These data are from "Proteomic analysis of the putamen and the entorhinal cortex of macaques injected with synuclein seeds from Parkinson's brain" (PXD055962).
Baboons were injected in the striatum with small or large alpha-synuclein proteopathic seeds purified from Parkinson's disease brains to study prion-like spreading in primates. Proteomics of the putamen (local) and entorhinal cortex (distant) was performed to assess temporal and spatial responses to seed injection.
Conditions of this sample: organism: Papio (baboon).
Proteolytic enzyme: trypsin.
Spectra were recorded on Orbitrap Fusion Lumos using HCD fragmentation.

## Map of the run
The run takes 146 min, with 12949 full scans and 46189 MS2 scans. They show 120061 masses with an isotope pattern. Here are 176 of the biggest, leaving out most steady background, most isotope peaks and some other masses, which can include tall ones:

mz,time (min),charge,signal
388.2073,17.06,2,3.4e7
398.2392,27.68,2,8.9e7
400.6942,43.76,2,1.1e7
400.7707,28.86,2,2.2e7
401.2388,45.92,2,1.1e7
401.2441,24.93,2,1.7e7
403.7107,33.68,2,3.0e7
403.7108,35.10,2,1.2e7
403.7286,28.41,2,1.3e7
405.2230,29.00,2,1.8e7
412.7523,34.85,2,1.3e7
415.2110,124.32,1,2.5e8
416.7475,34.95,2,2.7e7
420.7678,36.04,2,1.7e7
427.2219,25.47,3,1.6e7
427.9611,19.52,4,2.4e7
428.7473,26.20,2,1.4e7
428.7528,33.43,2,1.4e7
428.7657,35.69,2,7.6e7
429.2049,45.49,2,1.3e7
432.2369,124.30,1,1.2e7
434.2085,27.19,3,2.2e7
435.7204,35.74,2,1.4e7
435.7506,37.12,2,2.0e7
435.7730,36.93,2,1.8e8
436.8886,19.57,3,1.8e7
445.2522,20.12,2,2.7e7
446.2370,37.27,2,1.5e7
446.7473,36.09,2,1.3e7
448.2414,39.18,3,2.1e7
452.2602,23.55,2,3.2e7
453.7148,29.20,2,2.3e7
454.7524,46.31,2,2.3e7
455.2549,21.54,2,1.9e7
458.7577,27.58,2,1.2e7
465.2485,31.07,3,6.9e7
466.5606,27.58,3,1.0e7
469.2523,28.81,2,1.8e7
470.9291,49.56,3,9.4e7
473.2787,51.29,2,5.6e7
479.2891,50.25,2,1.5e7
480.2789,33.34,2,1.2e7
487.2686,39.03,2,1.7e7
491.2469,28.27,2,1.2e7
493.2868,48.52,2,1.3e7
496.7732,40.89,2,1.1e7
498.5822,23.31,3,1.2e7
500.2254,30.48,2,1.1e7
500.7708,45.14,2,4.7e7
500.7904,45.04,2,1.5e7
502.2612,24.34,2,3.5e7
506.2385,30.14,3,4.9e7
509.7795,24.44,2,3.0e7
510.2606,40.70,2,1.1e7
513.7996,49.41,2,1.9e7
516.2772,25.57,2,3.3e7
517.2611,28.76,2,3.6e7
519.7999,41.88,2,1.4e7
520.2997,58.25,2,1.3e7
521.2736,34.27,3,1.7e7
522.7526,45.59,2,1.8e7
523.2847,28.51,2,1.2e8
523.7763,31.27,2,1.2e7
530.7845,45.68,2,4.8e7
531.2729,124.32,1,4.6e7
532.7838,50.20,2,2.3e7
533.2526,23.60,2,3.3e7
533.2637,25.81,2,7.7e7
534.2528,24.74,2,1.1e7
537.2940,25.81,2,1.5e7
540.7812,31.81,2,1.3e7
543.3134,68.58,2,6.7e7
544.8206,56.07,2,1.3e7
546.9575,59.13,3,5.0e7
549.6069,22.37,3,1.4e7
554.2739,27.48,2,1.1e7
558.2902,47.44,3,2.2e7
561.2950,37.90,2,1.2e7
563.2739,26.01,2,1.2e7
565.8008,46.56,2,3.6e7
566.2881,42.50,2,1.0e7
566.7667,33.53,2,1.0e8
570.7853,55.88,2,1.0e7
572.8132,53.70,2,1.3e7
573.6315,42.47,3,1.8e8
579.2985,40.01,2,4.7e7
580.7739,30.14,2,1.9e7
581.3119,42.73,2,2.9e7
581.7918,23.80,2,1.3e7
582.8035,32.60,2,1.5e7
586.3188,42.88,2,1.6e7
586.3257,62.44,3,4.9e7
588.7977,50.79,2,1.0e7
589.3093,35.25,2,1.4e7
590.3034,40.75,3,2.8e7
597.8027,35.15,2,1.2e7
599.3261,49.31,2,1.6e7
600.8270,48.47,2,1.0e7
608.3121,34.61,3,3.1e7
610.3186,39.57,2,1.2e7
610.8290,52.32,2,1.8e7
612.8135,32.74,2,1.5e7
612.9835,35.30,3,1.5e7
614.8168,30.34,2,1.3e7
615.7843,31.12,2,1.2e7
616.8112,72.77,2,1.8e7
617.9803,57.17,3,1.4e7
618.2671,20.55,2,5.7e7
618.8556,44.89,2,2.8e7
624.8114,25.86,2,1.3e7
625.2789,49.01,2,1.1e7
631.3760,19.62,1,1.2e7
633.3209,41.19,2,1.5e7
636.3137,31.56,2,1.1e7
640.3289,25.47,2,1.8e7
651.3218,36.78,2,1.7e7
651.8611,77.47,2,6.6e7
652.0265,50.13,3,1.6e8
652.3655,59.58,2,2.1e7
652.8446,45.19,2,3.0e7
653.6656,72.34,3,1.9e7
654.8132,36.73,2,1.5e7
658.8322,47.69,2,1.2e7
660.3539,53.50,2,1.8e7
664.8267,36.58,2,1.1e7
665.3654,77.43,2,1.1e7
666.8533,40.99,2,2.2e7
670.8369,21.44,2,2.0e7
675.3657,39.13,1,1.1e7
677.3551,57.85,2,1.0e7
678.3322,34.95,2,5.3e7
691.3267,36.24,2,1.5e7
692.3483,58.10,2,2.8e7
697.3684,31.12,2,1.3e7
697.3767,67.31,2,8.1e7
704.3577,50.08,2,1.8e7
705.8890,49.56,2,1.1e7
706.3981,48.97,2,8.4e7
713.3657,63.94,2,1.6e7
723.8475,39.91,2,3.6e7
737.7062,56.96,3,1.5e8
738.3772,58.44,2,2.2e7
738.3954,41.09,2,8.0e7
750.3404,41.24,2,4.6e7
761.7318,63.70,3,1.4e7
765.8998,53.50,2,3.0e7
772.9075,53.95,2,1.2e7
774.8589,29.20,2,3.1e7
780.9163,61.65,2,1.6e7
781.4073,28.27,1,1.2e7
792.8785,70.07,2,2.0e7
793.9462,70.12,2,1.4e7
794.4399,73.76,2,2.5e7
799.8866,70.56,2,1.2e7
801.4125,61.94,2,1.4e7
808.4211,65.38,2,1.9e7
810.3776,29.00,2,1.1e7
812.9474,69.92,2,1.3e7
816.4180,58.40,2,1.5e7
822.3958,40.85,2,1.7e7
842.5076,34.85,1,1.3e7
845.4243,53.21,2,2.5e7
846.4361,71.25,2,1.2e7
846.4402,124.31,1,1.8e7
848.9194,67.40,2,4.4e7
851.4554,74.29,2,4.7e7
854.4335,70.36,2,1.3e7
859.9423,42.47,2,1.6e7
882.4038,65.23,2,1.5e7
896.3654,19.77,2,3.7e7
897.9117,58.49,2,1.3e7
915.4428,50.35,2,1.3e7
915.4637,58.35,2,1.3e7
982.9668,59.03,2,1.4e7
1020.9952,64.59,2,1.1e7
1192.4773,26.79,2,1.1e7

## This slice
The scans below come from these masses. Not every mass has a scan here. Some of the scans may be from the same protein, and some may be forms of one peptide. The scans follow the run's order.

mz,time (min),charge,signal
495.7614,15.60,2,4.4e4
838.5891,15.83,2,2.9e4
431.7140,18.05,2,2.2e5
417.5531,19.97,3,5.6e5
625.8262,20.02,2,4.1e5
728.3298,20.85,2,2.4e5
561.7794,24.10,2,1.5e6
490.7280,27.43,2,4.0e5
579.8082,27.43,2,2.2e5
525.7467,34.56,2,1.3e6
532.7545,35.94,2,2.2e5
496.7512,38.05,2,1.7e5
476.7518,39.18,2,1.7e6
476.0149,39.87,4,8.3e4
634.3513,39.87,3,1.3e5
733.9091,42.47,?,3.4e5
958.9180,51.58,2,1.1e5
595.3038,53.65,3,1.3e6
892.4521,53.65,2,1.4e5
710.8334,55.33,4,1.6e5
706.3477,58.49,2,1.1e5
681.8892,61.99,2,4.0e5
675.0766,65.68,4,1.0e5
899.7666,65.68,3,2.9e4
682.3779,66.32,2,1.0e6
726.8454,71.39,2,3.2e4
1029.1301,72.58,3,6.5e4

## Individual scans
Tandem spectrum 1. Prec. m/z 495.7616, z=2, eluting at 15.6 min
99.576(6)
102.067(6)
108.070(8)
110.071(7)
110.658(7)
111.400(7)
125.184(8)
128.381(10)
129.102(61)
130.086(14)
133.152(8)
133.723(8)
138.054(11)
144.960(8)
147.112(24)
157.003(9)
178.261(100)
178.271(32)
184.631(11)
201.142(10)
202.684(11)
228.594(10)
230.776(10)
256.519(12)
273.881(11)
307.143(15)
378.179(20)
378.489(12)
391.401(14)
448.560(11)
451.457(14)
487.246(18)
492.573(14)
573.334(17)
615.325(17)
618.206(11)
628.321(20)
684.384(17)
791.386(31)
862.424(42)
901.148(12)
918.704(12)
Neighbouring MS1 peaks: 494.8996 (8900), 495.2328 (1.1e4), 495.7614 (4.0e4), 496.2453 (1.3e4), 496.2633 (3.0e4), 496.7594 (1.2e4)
Proposed sequence: KAYHLAC[Carbamidomethyl]K
Probability correct: 99%
From: Protein kinase C and casein kinase substrate in neurons protein 1 (PACSIN1, A0A096NHL6, Papio anubis)
Identified fragments: H immonium (110.071); y1-18 (129.102); y1-17 (130.086); y1 (147.112); y2 (307.143); y3 (378.179); p-17^2 (487.246); y5 (628.321); b6 (684.384); y6 (791.386); y7 (862.424)

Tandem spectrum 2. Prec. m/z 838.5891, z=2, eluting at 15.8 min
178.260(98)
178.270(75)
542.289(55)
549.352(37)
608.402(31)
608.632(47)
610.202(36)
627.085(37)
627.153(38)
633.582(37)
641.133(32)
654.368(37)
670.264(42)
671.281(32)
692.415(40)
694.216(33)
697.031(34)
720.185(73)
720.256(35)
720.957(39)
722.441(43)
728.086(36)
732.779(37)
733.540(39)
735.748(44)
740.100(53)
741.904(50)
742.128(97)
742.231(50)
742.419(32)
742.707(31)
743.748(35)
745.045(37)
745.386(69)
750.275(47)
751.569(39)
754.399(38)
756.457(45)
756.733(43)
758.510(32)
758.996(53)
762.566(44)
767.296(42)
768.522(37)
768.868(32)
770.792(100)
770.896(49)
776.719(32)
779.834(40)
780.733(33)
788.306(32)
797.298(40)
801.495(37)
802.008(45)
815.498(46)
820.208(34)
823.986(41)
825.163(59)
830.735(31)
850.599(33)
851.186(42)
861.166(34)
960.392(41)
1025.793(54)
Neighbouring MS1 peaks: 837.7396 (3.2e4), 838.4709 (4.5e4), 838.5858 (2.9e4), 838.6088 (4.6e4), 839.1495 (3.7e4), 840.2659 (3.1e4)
Proposed sequence: not identified

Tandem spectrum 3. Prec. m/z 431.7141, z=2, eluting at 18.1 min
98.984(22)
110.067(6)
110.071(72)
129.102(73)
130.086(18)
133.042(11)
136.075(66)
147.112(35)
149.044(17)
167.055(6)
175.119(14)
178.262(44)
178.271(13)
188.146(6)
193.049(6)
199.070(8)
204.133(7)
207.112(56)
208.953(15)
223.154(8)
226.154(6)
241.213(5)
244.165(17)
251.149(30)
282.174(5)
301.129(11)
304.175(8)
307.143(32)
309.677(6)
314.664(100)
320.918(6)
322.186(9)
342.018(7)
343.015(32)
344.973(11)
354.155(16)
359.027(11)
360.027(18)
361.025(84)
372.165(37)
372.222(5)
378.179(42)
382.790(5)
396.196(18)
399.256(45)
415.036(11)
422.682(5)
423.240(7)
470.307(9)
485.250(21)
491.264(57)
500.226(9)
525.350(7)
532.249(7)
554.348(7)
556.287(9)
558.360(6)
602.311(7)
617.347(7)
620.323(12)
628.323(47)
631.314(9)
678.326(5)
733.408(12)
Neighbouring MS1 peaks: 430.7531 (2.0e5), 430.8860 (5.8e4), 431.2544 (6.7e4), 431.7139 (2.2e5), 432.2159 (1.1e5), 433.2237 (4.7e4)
Compared with scan 1, this peptide measures about 128.10 Da lighter. Shared peaks include that scan's y1, y2, y3 and y5. Shifted by that mass: that scan's b6 to 556.287 (b5 here).
Proposed sequence: AYHLAC[Carbamidomethyl]K
Probability correct: 99%
From: Protein kinase C and casein kinase substrate in neurons protein 1 (PACSIN1, A0A096NHL6, Papio anubis)
Identified fragments: H immonium (110.071); y1-18 (129.102); y1-17 (130.086); C(cam) immonium (133.042); Y immonium (136.075); y1 (147.112); a2 (207.112); internal HL-28 (223.154); internal HL (251.149); internal YH (301.129); y2 (307.143); y5^2 (314.664); internal HLA (322.186); b3-18 (354.155); b3 (372.165); y3 (378.179); y6^2 (396.196); b4 (485.250); y4 (491.264); b5 (556.287); y5 (628.323)

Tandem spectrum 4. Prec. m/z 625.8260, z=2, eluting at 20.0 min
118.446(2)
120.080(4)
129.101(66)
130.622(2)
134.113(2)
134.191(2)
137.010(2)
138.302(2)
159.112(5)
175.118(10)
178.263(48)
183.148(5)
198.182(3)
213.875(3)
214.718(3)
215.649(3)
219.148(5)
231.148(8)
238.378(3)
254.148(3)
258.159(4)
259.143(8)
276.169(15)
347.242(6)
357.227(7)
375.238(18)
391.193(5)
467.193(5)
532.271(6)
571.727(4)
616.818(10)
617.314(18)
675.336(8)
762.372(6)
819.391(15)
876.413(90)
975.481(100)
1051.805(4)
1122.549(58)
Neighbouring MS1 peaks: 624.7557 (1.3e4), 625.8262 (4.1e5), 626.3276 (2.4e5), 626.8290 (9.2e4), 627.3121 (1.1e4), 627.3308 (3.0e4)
Proposed sequence: KFVGGSGQVSER
Probability correct: 99%
From: Amine oxidase (MAOB, A0A096P0S6, Papio anubis)
Identified fragments: F immonium (120.080); y1 (175.118); b2-18 (258.159); b2-17 (259.143); b2 (276.169); a3 (347.242); b3-18 (357.227); b3 (375.238); y3 (391.193); p-18^2 (616.818); p-17^2 (617.314); y6 (675.336); y7 (762.372); y8 (819.391); y9 (876.413); y10 (975.481); y11 (1122.549)

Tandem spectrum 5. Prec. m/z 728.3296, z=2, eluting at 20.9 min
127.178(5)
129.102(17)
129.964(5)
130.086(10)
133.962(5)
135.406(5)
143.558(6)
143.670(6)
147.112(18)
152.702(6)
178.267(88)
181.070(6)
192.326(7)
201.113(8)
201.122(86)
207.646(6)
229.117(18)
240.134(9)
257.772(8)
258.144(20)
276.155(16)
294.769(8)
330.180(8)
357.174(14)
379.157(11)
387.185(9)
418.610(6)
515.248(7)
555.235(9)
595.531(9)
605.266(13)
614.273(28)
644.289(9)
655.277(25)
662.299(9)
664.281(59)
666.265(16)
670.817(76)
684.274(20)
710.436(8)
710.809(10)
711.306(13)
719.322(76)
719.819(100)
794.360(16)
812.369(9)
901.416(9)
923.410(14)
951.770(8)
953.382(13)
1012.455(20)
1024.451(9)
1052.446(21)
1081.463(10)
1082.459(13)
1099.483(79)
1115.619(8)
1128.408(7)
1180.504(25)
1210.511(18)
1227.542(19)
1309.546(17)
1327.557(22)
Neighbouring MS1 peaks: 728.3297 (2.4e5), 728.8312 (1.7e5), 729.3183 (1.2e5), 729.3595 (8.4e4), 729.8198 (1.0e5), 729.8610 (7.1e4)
Proposed sequence: DLQSAEKEEQEK with a sodium ion in place of a proton (+21.982 Da); the site is not settled
Probability correct: 90%
From: Synaptotagmin (SYT1, A0A096MSC6, Papio anubis)
Identified fragments: y1-18 (129.102); y1-17 (130.086); y1 (147.112); a2 (201.122); b2 (229.117); y2-18 (258.144); y2 (276.155); b3 (357.174); y3-17 (387.185); b5 (515.248); y4 (555.235); y10-18^2 (605.266); y10^2 (614.273); b6 (644.289); b11^2 (655.277); y11-17^2 (662.299); y5-18 (666.265); y11^2 (670.817); y5 (684.274); p-18^2 (719.322); p-17^2 (719.819); y6-18 (794.360); y6 (812.369); b8 (901.416); y7-18 (923.410); y8 (1012.455); a9 (1024.451); b9 (1052.446); y9-18 (1081.463); y9-17 (1082.459); y9 (1099.483); b10 (1180.504); y10-17 (1210.511); y10 (1227.542); b11 (1309.546)

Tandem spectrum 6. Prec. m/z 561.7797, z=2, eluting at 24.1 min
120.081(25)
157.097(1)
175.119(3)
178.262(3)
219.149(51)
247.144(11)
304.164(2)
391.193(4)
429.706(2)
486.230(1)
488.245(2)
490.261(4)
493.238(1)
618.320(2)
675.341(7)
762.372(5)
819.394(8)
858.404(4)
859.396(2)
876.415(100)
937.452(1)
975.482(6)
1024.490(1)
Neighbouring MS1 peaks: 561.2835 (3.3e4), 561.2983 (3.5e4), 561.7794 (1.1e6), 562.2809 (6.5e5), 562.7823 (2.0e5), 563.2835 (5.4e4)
Compared with scan 4, the neutral mass is about 128.09 Da lighter. Recurring here: scan 4's y1, y3, y6, y7, y9 and y10. Moved by the same mass: that scan's b3 to 247.144 (b2 here).
Proposed sequence: FVGGSGQVSER
Probability correct: 99%
From: Amine oxidase (MAOB, A0A096P0S6, Papio anubis)
Identified fragments: F immonium (120.081); internal VG (157.097); y1 (175.119); a2 (219.149); b2 (247.144); b3 (304.164); y3 (391.193); y9-18^2 (429.706); y10^2 (488.245); y4 (490.261); y5 (618.320); y6 (675.341); y7 (762.372); b9 (819.394); y9-18 (858.404); y9-17 (859.396); y9 (876.415); y10 (975.482)

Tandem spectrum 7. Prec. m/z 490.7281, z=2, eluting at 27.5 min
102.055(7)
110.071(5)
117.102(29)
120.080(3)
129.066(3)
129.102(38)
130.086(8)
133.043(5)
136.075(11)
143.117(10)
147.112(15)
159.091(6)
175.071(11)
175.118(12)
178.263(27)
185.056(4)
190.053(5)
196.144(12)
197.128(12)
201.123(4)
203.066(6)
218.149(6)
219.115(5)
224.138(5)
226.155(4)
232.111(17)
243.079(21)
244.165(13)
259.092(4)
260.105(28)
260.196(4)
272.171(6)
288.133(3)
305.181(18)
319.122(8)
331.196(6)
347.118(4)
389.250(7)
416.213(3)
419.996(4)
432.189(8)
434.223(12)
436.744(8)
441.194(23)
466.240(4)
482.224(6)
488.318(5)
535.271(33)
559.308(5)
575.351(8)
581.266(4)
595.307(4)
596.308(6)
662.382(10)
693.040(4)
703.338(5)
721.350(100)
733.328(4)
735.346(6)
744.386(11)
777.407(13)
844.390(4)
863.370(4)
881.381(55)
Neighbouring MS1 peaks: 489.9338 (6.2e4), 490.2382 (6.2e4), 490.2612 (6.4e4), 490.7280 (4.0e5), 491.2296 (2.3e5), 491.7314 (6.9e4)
Proposed sequence: VC[Carbamidomethyl]WTESAK
Probability correct: 99%
From: Amine oxidase (MAOB, A0A096P0S6, Papio anubis)
Identified fragments: E immonium (102.055); y1-18 (129.102); y1-17 (130.086); C(cam) immonium (133.043); y1 (147.112); W immonium (159.091); y2-17 (201.123); y2 (218.149); a2 (232.111); b2 (260.105); internal WT (288.133); y3 (305.181); internal C[Carbamidomethyl]W-28 (319.122); internal C[Carbamidomethyl]W (347.118); y4-18 (416.213); y7-18^2 (432.189); y4 (434.223); y7^2 (441.194); y5 (535.271); y6-18 (703.338); y6 (721.350); y7-18 (863.370); y7 (881.381)

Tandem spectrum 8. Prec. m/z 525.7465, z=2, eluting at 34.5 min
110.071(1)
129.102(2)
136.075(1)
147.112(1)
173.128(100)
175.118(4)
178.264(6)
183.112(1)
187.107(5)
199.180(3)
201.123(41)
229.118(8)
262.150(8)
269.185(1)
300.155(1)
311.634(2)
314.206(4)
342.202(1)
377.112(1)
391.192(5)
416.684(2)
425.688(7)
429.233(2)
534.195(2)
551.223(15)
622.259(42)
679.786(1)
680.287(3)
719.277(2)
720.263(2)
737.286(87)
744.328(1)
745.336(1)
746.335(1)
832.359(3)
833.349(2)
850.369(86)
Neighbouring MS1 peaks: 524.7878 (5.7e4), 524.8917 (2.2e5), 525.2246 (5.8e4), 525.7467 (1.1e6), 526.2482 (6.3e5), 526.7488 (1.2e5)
Proposed sequence: SLLDAC[Carbamidomethyl]ESR
Probability correct: 99%
From: Spectrin beta chain (SPTBN1, A0A096NAR9, Papio anubis)
Identified fragments: a2 (173.128); y1 (175.118); b2-18 (183.112); b2 (201.123); internal LD (229.118); y2 (262.150); internal LDA (300.155); y5^2 (311.634); b3 (314.206); internal LLD (342.202); internal C[Carbamidomethyl]ES (377.112); y3 (391.192); y7-18^2 (416.684); y7^2 (425.688); b4 (429.233); y4-17 (534.195); y4 (551.223); y5 (622.259); y6-18 (719.277); y6-17 (720.263); y6 (737.286); y7-18 (832.359); y7-17 (833.349); y7 (850.369)

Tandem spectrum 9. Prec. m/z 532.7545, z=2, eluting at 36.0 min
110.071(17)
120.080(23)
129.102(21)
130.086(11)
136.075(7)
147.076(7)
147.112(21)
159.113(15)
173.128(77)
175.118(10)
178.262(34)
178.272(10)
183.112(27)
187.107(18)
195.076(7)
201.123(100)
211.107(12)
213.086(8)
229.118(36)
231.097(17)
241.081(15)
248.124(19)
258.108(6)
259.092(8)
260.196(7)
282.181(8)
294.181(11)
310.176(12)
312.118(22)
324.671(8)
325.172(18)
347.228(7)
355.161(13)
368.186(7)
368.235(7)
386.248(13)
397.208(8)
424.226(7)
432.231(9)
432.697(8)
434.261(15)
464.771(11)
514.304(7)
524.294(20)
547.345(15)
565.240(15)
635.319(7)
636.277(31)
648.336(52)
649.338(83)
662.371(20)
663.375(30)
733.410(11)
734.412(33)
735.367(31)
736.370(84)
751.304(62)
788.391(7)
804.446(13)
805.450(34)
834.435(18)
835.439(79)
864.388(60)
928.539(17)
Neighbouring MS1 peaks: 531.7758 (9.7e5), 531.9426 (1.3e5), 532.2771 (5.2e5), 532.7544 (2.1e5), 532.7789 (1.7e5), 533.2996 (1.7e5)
Relative to scan 8, this peptide measures about 14.02 Da heavier. Shared peaks include that scan's b2 and y1. Moved by the same mass, divided by the ion's charge: scan 8's y4 to 565.240, y5 to 636.277, y6 to 751.304, y7 to 864.388, y7^2 to 432.697.
Proposed sequence: SLLDAC[Carbamidomethyl]E[Methyl]SR
Probability correct: 85%
From: Spectrin beta chain (SPTBN1, A0A096NAR9, Papio anubis)
Identified fragments: a2 (173.128); y1 (175.118); b2-18 (183.112); b2 (201.123); y7^2 (432.697); y4 (565.240); y5 (636.277); y6 (751.304); y7 (864.388)

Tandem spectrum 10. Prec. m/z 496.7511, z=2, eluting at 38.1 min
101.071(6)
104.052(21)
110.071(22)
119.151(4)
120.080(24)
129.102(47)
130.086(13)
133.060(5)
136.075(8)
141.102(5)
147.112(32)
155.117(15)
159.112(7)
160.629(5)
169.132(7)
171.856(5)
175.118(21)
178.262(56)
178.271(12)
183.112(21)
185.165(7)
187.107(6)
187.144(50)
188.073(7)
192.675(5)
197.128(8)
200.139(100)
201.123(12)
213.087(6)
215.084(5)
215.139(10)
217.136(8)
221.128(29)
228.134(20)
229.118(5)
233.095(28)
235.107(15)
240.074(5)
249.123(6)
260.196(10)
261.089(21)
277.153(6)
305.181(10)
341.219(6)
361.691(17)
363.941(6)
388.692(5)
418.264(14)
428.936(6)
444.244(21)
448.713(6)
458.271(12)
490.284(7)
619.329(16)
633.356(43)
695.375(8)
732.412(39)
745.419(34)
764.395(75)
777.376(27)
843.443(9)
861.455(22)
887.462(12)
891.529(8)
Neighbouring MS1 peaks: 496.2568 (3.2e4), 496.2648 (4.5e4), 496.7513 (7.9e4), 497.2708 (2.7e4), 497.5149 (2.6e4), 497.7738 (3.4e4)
Proposed sequence: MELEETIK
Probability correct: 99%
From: NADH dehydrogenase [ubiquinone] 1 alpha subcomplex subunit 6 (NDUFA6, A0A096NKD6, Papio anubis)
Identified fragments: M immonium (104.052); y1-18 (129.102); y1-17 (130.086); y1 (147.112); a2 (233.095); y2 (260.196); b2 (261.089); y4 (490.284); y5 (619.329); y6 (732.412); y7-18 (843.443); y7 (861.455)
Likely interfering peptide: NLMSQLGTK, charge 2, m/z 496.26; its peaks: b2 (228.134); y3 (305.181); y4 (418.264); y6 (633.356); y7 (764.395)

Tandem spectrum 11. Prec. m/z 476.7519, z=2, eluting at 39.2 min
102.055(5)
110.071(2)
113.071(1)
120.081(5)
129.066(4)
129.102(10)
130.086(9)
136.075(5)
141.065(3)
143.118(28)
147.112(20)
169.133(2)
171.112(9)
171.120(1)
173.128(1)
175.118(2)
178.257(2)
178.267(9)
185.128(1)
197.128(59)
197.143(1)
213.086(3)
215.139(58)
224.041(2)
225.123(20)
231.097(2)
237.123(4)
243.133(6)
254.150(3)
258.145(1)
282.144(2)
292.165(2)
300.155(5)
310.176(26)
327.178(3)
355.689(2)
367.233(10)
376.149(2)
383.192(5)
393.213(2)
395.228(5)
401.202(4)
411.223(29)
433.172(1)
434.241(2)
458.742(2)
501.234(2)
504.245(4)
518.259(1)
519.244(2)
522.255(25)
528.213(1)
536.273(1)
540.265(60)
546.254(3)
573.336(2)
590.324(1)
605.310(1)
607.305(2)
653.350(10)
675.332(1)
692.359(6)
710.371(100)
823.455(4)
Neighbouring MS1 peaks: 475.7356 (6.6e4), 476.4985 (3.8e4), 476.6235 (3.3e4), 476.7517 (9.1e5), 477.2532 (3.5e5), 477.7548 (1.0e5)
Proposed sequence: ELGIETYK
Probability correct: 50%
Other candidates: ELGLETYK [50%]
From: Amine oxidase (MAOB, A0A096P0S6, Papio anubis)
Identified fragments (first sequence): a1 (102.055); y1-18 (129.102); y1-17 (130.086); Y immonium (136.075); internal LG-28 (143.118); y1 (147.112); internal LG (171.112); internal ET-18 (213.086); a2 (215.139); b2-18 (225.123); internal ET (231.097); b2 (243.133); b3-18 (282.144); y2-18 (292.165); b3 (300.155); y2 (310.176); y5^2 (327.178); y6^2 (355.689); y3-18 (393.213); b4-18 (395.228); internal GIET (401.202); y3 (411.223); y4-18 (522.255); y4 (540.265); y5 (653.350); y6-18 (692.359); y6 (710.371); y7 (823.455)

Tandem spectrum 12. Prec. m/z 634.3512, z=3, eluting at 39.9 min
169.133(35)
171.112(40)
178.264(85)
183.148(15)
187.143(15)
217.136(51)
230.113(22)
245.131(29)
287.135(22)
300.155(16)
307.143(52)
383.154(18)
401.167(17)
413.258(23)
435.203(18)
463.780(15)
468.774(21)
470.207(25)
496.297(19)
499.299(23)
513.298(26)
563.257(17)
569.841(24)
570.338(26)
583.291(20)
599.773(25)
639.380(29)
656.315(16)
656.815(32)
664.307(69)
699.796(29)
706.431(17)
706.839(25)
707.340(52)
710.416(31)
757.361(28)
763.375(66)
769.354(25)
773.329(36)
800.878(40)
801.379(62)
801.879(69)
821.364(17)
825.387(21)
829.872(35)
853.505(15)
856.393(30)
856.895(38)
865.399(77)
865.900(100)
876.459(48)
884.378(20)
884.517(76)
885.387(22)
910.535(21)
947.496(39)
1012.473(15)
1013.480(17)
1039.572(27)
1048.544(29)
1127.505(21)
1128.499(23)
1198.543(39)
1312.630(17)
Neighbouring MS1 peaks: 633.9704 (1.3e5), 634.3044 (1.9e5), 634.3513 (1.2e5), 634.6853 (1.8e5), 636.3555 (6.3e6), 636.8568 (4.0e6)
Proposed sequence: RPNKPLFTALVTQC[Carbamidomethyl]QK
Probability correct: 98%
From: NAD(P)H-hydrate epimerase (APOA1BP, A0A096MYU1, Papio anubis)
Identified fragments: y3 (435.203); b8-18^2 (468.774); b4 (496.297); b9^2 (513.298); y4 (563.257); b10^2 (569.841); b10^2 M+1 (570.338); y5 (664.307); b6 (706.431); y6 (763.375); b7 (853.505); y7 (876.459); y8 (947.496); y9 (1048.544)

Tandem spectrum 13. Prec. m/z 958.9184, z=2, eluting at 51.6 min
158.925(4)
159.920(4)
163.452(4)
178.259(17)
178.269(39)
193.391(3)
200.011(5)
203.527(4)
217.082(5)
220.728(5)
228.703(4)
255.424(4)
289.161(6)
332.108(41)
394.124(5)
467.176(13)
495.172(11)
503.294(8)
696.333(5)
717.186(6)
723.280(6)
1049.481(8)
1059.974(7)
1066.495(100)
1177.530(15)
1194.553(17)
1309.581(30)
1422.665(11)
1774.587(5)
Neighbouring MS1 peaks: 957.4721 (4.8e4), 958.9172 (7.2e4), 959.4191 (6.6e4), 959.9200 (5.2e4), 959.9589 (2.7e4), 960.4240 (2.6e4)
Proposed sequence: TDDYLDQPC[Carbamidomethyl]YE[Methyl]TINR
Probability correct: 85%
From: Rab GDP dissociation inhibitor (GDI2, A0A2I3MLM6, Papio anubis)
Identified fragments: b2 (217.082); y2 (289.161); b3 (332.108); internal DDY (394.124); a4 (467.176); b4 (495.172); y4 (503.294); b6 (723.280); y8 (1066.495); y9-17 (1177.530); y9 (1194.553); y10 (1309.581); y11 (1422.665)

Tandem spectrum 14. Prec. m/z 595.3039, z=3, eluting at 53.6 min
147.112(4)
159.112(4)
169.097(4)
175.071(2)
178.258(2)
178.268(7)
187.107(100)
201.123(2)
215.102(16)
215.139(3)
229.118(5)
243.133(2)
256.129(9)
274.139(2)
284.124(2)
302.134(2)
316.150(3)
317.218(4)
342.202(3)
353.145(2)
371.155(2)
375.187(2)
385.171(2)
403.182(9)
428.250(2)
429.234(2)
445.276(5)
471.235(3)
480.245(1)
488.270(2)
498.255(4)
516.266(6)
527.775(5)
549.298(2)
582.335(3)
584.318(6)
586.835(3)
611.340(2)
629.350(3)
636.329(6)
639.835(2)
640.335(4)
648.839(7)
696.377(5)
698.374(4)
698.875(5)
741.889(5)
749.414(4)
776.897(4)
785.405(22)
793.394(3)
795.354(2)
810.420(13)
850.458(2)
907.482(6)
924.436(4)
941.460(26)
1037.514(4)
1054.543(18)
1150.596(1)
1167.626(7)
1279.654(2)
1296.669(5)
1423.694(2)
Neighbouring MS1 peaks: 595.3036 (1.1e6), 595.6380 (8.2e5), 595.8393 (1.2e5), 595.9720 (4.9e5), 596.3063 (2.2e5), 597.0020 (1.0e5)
Proposed sequence: DVSSVELLMNNHQGIK
Probability correct: 99%
From: Spectrin beta chain (SPTBN1, A0A096NAR9, Papio anubis)
Identified fragments: y1 (147.112); y3^2 (159.112); internal SS (175.071); a2 (187.107); internal VE-28 (201.123); b2 (215.102); internal EL-28 (215.139); internal VE (229.118); internal EL (243.133); a3 (274.139); b3-18 (284.124); b3 (302.134); internal SVE (316.150); y3 (317.218); internal VEL (342.202); b4-18 (371.155); internal SSVE (403.182); y4-17 (428.250); internal SVEL (429.234); y4 (445.276); y8^2 (471.235); y9^2 (527.775); y5 (582.335); y10^2 (584.318); y11-18^2 (639.835); y11^2 (648.839); y6 (696.377); y12^2 (698.374); y12^2 M+1 (698.875); y13^2 (741.889); y14-17^2 (776.897); y14^2 (785.405); y7-17 (793.394); y7 (810.420); y8-17 (924.436); y8 (941.460); y9-17 (1037.514); y9 (1054.543); y10-17 (1150.596); y10 (1167.626); y11-17 (1279.654); y11 (1296.669)
Likely interfering peptide: LGLGTLSSSLSR, charge 2, m/z 595.84; its peaks: y5 (549.298); y6 (636.329); y7 (749.414); y8 (850.458); y9 (907.482)

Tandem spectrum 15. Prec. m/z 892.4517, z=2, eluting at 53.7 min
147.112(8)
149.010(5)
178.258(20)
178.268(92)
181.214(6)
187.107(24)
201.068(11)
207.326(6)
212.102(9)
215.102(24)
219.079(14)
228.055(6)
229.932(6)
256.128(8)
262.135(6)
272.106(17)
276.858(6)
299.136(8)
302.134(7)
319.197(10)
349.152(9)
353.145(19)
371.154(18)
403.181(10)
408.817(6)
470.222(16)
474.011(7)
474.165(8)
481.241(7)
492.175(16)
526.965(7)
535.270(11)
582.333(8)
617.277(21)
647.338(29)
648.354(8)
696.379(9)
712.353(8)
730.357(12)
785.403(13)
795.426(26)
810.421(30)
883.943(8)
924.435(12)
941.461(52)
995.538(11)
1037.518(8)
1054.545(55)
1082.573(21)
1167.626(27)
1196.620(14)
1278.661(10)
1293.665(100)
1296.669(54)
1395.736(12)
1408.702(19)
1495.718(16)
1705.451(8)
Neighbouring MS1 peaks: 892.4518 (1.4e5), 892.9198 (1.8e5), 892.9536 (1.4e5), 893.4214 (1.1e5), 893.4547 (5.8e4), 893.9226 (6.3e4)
Same neutral mass as scan 14, in a different charge state and at about the same time. The peaks in common include that scan's y5, y6, y7, y8, y9, y10, y11 and y14^2.
Proposed sequence: DVSSVELLMNNHQGIK
Probability correct: 99%
From: Spectrin beta chain (SPTBN1, A0A096NAR9, Papio anubis)
Identified fragments: y1 (147.112); a2 (187.107); b2 (215.102); b3 (302.134); b4-18 (371.154); internal SSVE (403.181); b5-18 (470.222); y5 (582.333); b6 (617.277); y6 (696.379); b7-18 (712.353); b7 (730.357); y14^2 (785.403); y7 (810.421); p-17^2 (883.943); y8-17 (924.435); y8 (941.461); y9-17 (1037.518); y9 (1054.545); y10 (1167.626); y11-18 (1278.661); y11 (1296.669); y12 (1395.736)
Likely interfering peptide: MSASDPNSSIFLTDTAK, charge 2, m/z 892.92; its peaks: b2 (219.079); y3 (319.197); b5 (492.175); y5 (535.270); y6 (648.354); y7 (795.426); y9 (995.538); y10 (1082.573); y12 (1293.665); y14 (1495.718)

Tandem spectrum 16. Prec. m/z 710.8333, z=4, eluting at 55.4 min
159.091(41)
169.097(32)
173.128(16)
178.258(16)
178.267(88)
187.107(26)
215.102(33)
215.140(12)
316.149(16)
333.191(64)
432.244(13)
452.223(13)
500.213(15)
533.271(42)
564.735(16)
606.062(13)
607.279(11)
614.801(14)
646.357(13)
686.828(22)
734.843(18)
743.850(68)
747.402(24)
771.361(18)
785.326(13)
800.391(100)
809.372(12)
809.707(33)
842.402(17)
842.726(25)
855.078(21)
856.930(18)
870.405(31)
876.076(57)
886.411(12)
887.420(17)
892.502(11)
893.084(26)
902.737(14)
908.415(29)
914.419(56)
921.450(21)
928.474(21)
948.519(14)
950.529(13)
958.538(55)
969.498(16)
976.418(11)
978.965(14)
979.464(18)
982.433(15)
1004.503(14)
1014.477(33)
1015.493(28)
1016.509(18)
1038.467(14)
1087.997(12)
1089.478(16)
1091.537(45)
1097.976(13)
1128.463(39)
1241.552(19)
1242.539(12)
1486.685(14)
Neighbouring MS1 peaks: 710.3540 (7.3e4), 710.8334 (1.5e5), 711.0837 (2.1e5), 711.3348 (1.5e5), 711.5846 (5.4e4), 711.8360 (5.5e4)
Proposed sequence: VDTVNHM[Oxidation]ADELINSGHSDAATIAEWK
Probability correct: 99%
From: Spectrin beta chain (SPTBN1, A0A096NAR9, Papio anubis)
Identified fragments: W immonium (159.091); a2 (187.107); b2 (215.102); internal TI (215.140); b3 (316.149); y2 (333.191); internal TVNH (452.223); b9^2 (500.213); y4 (533.271); b10^2 (564.735); y11^2 (614.801); y5 (646.357); y13^2 (686.828); b13^2 (734.843); y14^2 (743.850); y6 (747.402); y21^3 (771.361); y15^2 (800.391); y22^3 (809.372); y22^3 M+1 (809.707); y23^3 (842.402); y16^2 (856.930); y24^3 (876.076); y25^3 (914.419); y17^2 (921.450); b18^2 (976.418); y18^2 (978.965); y18^2 M+1 (979.464); y9 (1004.503); y19^2 (1014.477); b20-18^2 (1038.467); y20^2 (1087.997); b21-17^2 (1089.478); y10 (1091.537); b21^2 (1097.976); b10 (1128.463); b11 (1241.552); y14 (1486.685)

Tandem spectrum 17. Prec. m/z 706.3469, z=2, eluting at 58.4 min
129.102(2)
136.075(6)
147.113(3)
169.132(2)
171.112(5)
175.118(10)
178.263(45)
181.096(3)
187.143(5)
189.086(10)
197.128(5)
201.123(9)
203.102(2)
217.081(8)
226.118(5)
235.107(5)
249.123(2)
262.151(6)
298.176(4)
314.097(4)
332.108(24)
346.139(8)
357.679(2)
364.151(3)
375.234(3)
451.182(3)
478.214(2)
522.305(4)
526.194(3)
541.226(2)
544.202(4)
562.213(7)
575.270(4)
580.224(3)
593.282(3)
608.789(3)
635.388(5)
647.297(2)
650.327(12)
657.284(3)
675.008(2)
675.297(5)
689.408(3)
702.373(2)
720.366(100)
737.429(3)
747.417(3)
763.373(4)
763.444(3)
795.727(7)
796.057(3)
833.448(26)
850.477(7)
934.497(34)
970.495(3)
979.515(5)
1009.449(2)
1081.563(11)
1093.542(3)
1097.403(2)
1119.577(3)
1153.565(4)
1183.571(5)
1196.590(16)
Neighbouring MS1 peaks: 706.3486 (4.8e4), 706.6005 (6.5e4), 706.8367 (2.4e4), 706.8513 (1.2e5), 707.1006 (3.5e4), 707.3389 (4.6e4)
Proposed sequence: DLGM[Oxidation]ESQIFISR
Probability correct: 99%
From: Rab GDP dissociation inhibitor (GDI2, A0A2I3MLM6, Papio anubis)
Identified fragments: y1 (175.118); a2 (201.123); y2 (262.151); y3 (375.234); y4 (522.305); b5-18 (544.202); b5 (562.213); y5 (635.388); y6 (763.444); y7-17 (833.448); y7 (850.477); y8 (979.515); y10-64 (1119.577); y10 (1183.571)
Likely interfering peptide: SEDFTLPAYVDR, charge 2, m/z 706.84; its peaks: b2 (217.081); b3 (332.108); b5 (580.224); y6 (720.366); y8 (934.497); y9 (1081.563); y10 (1196.590)

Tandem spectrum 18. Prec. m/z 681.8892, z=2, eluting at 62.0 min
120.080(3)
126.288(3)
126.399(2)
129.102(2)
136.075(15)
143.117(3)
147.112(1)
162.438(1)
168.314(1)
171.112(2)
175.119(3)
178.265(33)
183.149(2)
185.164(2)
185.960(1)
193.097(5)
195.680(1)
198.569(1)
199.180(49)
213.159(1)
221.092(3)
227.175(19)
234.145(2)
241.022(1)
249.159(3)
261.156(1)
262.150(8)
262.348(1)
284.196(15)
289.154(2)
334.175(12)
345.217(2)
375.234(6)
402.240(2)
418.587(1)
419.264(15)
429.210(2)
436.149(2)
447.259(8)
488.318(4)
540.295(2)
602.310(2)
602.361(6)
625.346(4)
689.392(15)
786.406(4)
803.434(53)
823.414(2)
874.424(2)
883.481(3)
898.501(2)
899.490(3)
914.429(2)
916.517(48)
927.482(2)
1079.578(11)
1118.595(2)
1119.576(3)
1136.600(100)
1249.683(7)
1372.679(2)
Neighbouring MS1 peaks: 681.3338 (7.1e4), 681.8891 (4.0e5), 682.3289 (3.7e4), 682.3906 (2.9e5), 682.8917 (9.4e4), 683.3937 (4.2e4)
Proposed sequence: ILGYLNSNILSR
Probability correct: 99%
From: Transporter (SLC6A17, A0A096N2L2, Papio anubis)
Identified fragments: Y immonium (136.075); internal LG-28 (143.117); internal LG (171.112); y1 (175.119); internal GY-28 (193.097); a2 (199.180); internal GY (221.092); b2 (227.175); y2 (262.150); b3 (284.196); internal LGY (334.175); y3 (375.234); a4 (419.264); internal LNSN (429.210); b4 (447.259); y4 (488.318); y9^2 (540.295); y5 (602.361); y11^2 (625.346); y6 (689.392); y7-17 (786.406); y7 (803.434); y8-18 (898.501); y8-17 (899.490); y8 (916.517); y9 (1079.578); y10-18 (1118.595); y10-17 (1119.576); y10 (1136.600); y11 (1249.683)

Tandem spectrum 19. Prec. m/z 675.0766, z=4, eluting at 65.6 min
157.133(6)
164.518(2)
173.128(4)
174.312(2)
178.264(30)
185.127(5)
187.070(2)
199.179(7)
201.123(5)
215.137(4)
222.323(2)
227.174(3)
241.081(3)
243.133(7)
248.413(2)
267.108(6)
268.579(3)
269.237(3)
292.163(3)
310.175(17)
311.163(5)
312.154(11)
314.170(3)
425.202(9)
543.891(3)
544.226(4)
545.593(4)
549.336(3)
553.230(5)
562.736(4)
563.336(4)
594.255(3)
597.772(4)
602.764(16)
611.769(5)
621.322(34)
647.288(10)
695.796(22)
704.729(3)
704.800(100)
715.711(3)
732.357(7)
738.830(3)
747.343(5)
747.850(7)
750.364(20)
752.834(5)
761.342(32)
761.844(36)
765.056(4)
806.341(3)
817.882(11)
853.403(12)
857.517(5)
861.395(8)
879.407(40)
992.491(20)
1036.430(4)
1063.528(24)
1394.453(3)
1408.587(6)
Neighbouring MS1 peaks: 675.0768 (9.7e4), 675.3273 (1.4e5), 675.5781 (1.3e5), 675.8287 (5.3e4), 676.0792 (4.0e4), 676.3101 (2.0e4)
Proposed sequence: EHSSEHVTESVADLLALEEPVDYK
Probability correct: 99%
From: Transporter (SLC6A17, A0A096N2L2, Papio anubis)
Identified fragments: internal LA-28 (157.133); internal VT-28 (173.128); internal LA (185.127); internal AD (187.070); internal LL-28 (199.179); internal VT (201.123); internal LE-28 (215.137); internal LL (227.174); internal LE (243.133); b2 (267.108); y2-18 (292.163); y2 (310.175); y5^2 (311.163); internal PVD (312.154); internal ALE (314.170); y3 (425.202); b15^3 (545.593); b10-18^2 (553.230); b11-18^2 (602.764); b11^2 (611.769); y5 (621.322); b12^2 (647.288); b13-18^2 (695.796); b13^2 (704.800); y6-18 (732.357); y6 (750.364); b14^2 (761.342); b14^2 M+1 (761.844); b7 (806.341); b15^2 (817.882); b16^2 (853.403); y7-18 (861.395); y7 (879.407); y8 (992.491); b9 (1036.430); y9 (1063.528); b13 (1408.587)

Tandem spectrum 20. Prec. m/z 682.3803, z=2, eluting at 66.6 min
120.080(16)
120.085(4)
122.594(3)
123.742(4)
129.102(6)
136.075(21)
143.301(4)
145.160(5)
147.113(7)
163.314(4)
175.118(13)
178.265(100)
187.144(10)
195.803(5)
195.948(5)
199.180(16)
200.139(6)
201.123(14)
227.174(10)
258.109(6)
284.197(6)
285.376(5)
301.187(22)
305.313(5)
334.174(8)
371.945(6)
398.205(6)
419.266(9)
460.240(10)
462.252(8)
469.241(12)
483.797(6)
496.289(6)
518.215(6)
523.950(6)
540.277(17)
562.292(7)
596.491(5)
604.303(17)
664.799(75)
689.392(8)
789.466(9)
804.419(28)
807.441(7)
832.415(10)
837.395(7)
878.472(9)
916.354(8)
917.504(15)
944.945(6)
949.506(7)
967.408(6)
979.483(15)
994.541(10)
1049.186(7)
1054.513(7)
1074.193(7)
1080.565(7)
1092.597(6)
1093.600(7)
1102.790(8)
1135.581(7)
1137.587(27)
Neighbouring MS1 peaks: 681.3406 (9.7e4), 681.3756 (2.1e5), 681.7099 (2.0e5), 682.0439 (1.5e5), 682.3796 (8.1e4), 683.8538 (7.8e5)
Against scan 18, the neutral mass is about 0.98 Da heavier. The peaks in common include scan 18's b2, b3, y1 and y6. Shifted by that mass: that scan's y7 to 804.419, y8 to 917.504, y9 to 1080.565, y10 to 1137.587.
Proposed sequence: ILGYLN[Deamidated]SNILSR
Probability correct: 95%
From: Transporter (SLC6A17, A0A096N2L2, Papio anubis)
Identified fragments: Y immonium (136.075); y1 (175.118); a2 (199.180); b2 (227.174); b3 (284.197); internal LGY (334.174); y6 (689.392); y7 (804.419); y8 (917.504); y9 (1080.565); y10 (1137.587)

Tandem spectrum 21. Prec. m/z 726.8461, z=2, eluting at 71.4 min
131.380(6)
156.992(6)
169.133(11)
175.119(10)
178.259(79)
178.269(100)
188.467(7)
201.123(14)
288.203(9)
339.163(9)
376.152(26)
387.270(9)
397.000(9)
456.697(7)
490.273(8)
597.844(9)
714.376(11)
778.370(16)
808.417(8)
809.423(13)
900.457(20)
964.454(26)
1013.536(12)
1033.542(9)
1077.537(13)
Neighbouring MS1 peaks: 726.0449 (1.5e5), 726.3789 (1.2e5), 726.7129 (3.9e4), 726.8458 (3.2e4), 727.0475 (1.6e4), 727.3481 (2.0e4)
Proposed sequence: DLM[Oxidation]LWM[Oxidation]EDVIR
Probability correct: 99%
From: Spectrin beta chain (SPTBN1, A0A096NAR9, Papio anubis)
Identified fragments: y1 (175.119); a2 (201.123); y2 (288.203); b3 (376.152); y3 (387.270); y6-64 (714.376); y6 (778.370); y7-64 (900.457); y7 (964.454); y8-64 (1013.536); y8 (1077.537)

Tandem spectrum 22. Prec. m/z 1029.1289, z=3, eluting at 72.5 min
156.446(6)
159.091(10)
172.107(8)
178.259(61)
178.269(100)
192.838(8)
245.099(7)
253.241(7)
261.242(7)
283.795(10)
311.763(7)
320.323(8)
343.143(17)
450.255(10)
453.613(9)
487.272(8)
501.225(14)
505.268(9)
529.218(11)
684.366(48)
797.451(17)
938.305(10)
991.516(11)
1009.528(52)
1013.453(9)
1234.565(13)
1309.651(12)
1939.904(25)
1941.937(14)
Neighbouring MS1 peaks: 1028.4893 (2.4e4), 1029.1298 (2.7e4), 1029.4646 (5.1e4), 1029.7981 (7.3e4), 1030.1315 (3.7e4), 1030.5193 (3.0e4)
Proposed sequence: STSGPGMPMNWPQFEEWNPDLPHTTTK
Probability correct: 90%
From: Protein kinase C and casein kinase substrate in neurons protein 1 (PACSIN1, A0A096NHL6, Papio anubis)
Identified fragments: W immonium (159.091); internal PMN (343.143); y4 (450.255); y9^2 (505.268); internal PMNW (529.218); y6 (684.366); y7 (797.451); y9-18 (991.516); y9 (1009.528); y20^2 (1234.565); y11 (1309.651); y16 (1939.904)

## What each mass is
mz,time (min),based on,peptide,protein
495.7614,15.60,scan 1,KAYHLAC[Carbamidomethyl]K,PACSIN1
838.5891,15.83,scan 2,unlabelled,-
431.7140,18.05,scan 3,AYHLAC[Carbamidomethyl]K,PACSIN1
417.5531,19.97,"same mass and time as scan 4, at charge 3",KFVGGSGQVSER,MAOB
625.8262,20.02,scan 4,KFVGGSGQVSER,MAOB
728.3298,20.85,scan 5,DLQSAEKEEQEK with a sodium ion in place of a proton (+21.982 Da) (unlocalised),SYT1
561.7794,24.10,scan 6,FVGGSGQVSER,MAOB
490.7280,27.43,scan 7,VC[Carbamidomethyl]WTESAK,MAOB
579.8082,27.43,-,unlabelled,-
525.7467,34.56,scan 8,SLLDAC[Carbamidomethyl]ESR,SPTBN1
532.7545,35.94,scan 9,SLLDAC[Carbamidomethyl]E[Methyl]SR,SPTBN1
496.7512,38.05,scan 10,MELEETIK,NDUFA6
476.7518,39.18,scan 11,ELGIETYK (I or L uncertain),MAOB
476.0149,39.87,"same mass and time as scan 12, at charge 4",RPNKPLFTALVTQC[Carbamidomethyl]QK,APOA1BP
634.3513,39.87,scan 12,RPNKPLFTALVTQC[Carbamidomethyl]QK,APOA1BP
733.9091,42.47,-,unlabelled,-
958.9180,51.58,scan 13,TDDYLDQPC[Carbamidomethyl]YE[Methyl]TINR,GDI2
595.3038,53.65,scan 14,DVSSVELLMNNHQGIK,SPTBN1
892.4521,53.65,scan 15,DVSSVELLMNNHQGIK,SPTBN1
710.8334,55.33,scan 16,VDTVNHM[Oxidation]ADELINSGHSDAATIAEWK,SPTBN1
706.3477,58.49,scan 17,DLGM[Oxidation]ESQIFISR,GDI2
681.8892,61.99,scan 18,ILGYLNSNILSR,SLC6A17
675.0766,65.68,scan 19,EHSSEHVTESVADLLALEEPVDYK,SLC6A17
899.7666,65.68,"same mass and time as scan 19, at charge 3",EHSSEHVTESVADLLALEEPVDYK,SLC6A17
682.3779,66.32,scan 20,ILGYLN[Deamidated]SNILSR,SLC6A17
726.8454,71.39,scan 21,DLM[Oxidation]LWM[Oxidation]EDVIR,SPTBN1
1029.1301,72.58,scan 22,STSGPGMPMNWPQFEEWNPDLPHTTTK,PACSIN1

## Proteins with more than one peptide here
- Scans 1, 3 and 22: 3 peptides of Protein kinase C and casein kinase substrate in neurons protein 1 (PACSIN1, A0A096NHL6, Papio anubis). These scans cover residues 158-165 and 289-315 of its 444 residues.
- Scans 4, 6, 7 and 11: 4 peptides of Amine oxidase (MAOB, A0A096P0S6, Papio anubis). These scans cover residues 66-73, 147-154 and 201-212 of its 512 residues.
- Scans 8, 9, 14, 15, 16 and 21: 4 peptides of Spectrin beta chain (SPTBN1, A0A096NAR9, Papio anubis). These scans cover residues 1755-1780, 1895-1903, 1922-1932 and 1942-1957 of its 2364 residues.
- Scans 13 and 17: 2 peptides of Rab GDP dissociation inhibitor (GDI2, A0A2I3MLM6, Papio anubis). These scans cover residues 194-208 and 391-402 of its 445 residues.
- Scans 18, 19 and 20: 2 peptides of Transporter (SLC6A17, A0A096N2L2, Papio anubis). These scans cover residues 11-34 and 374-385 of its 727 residues.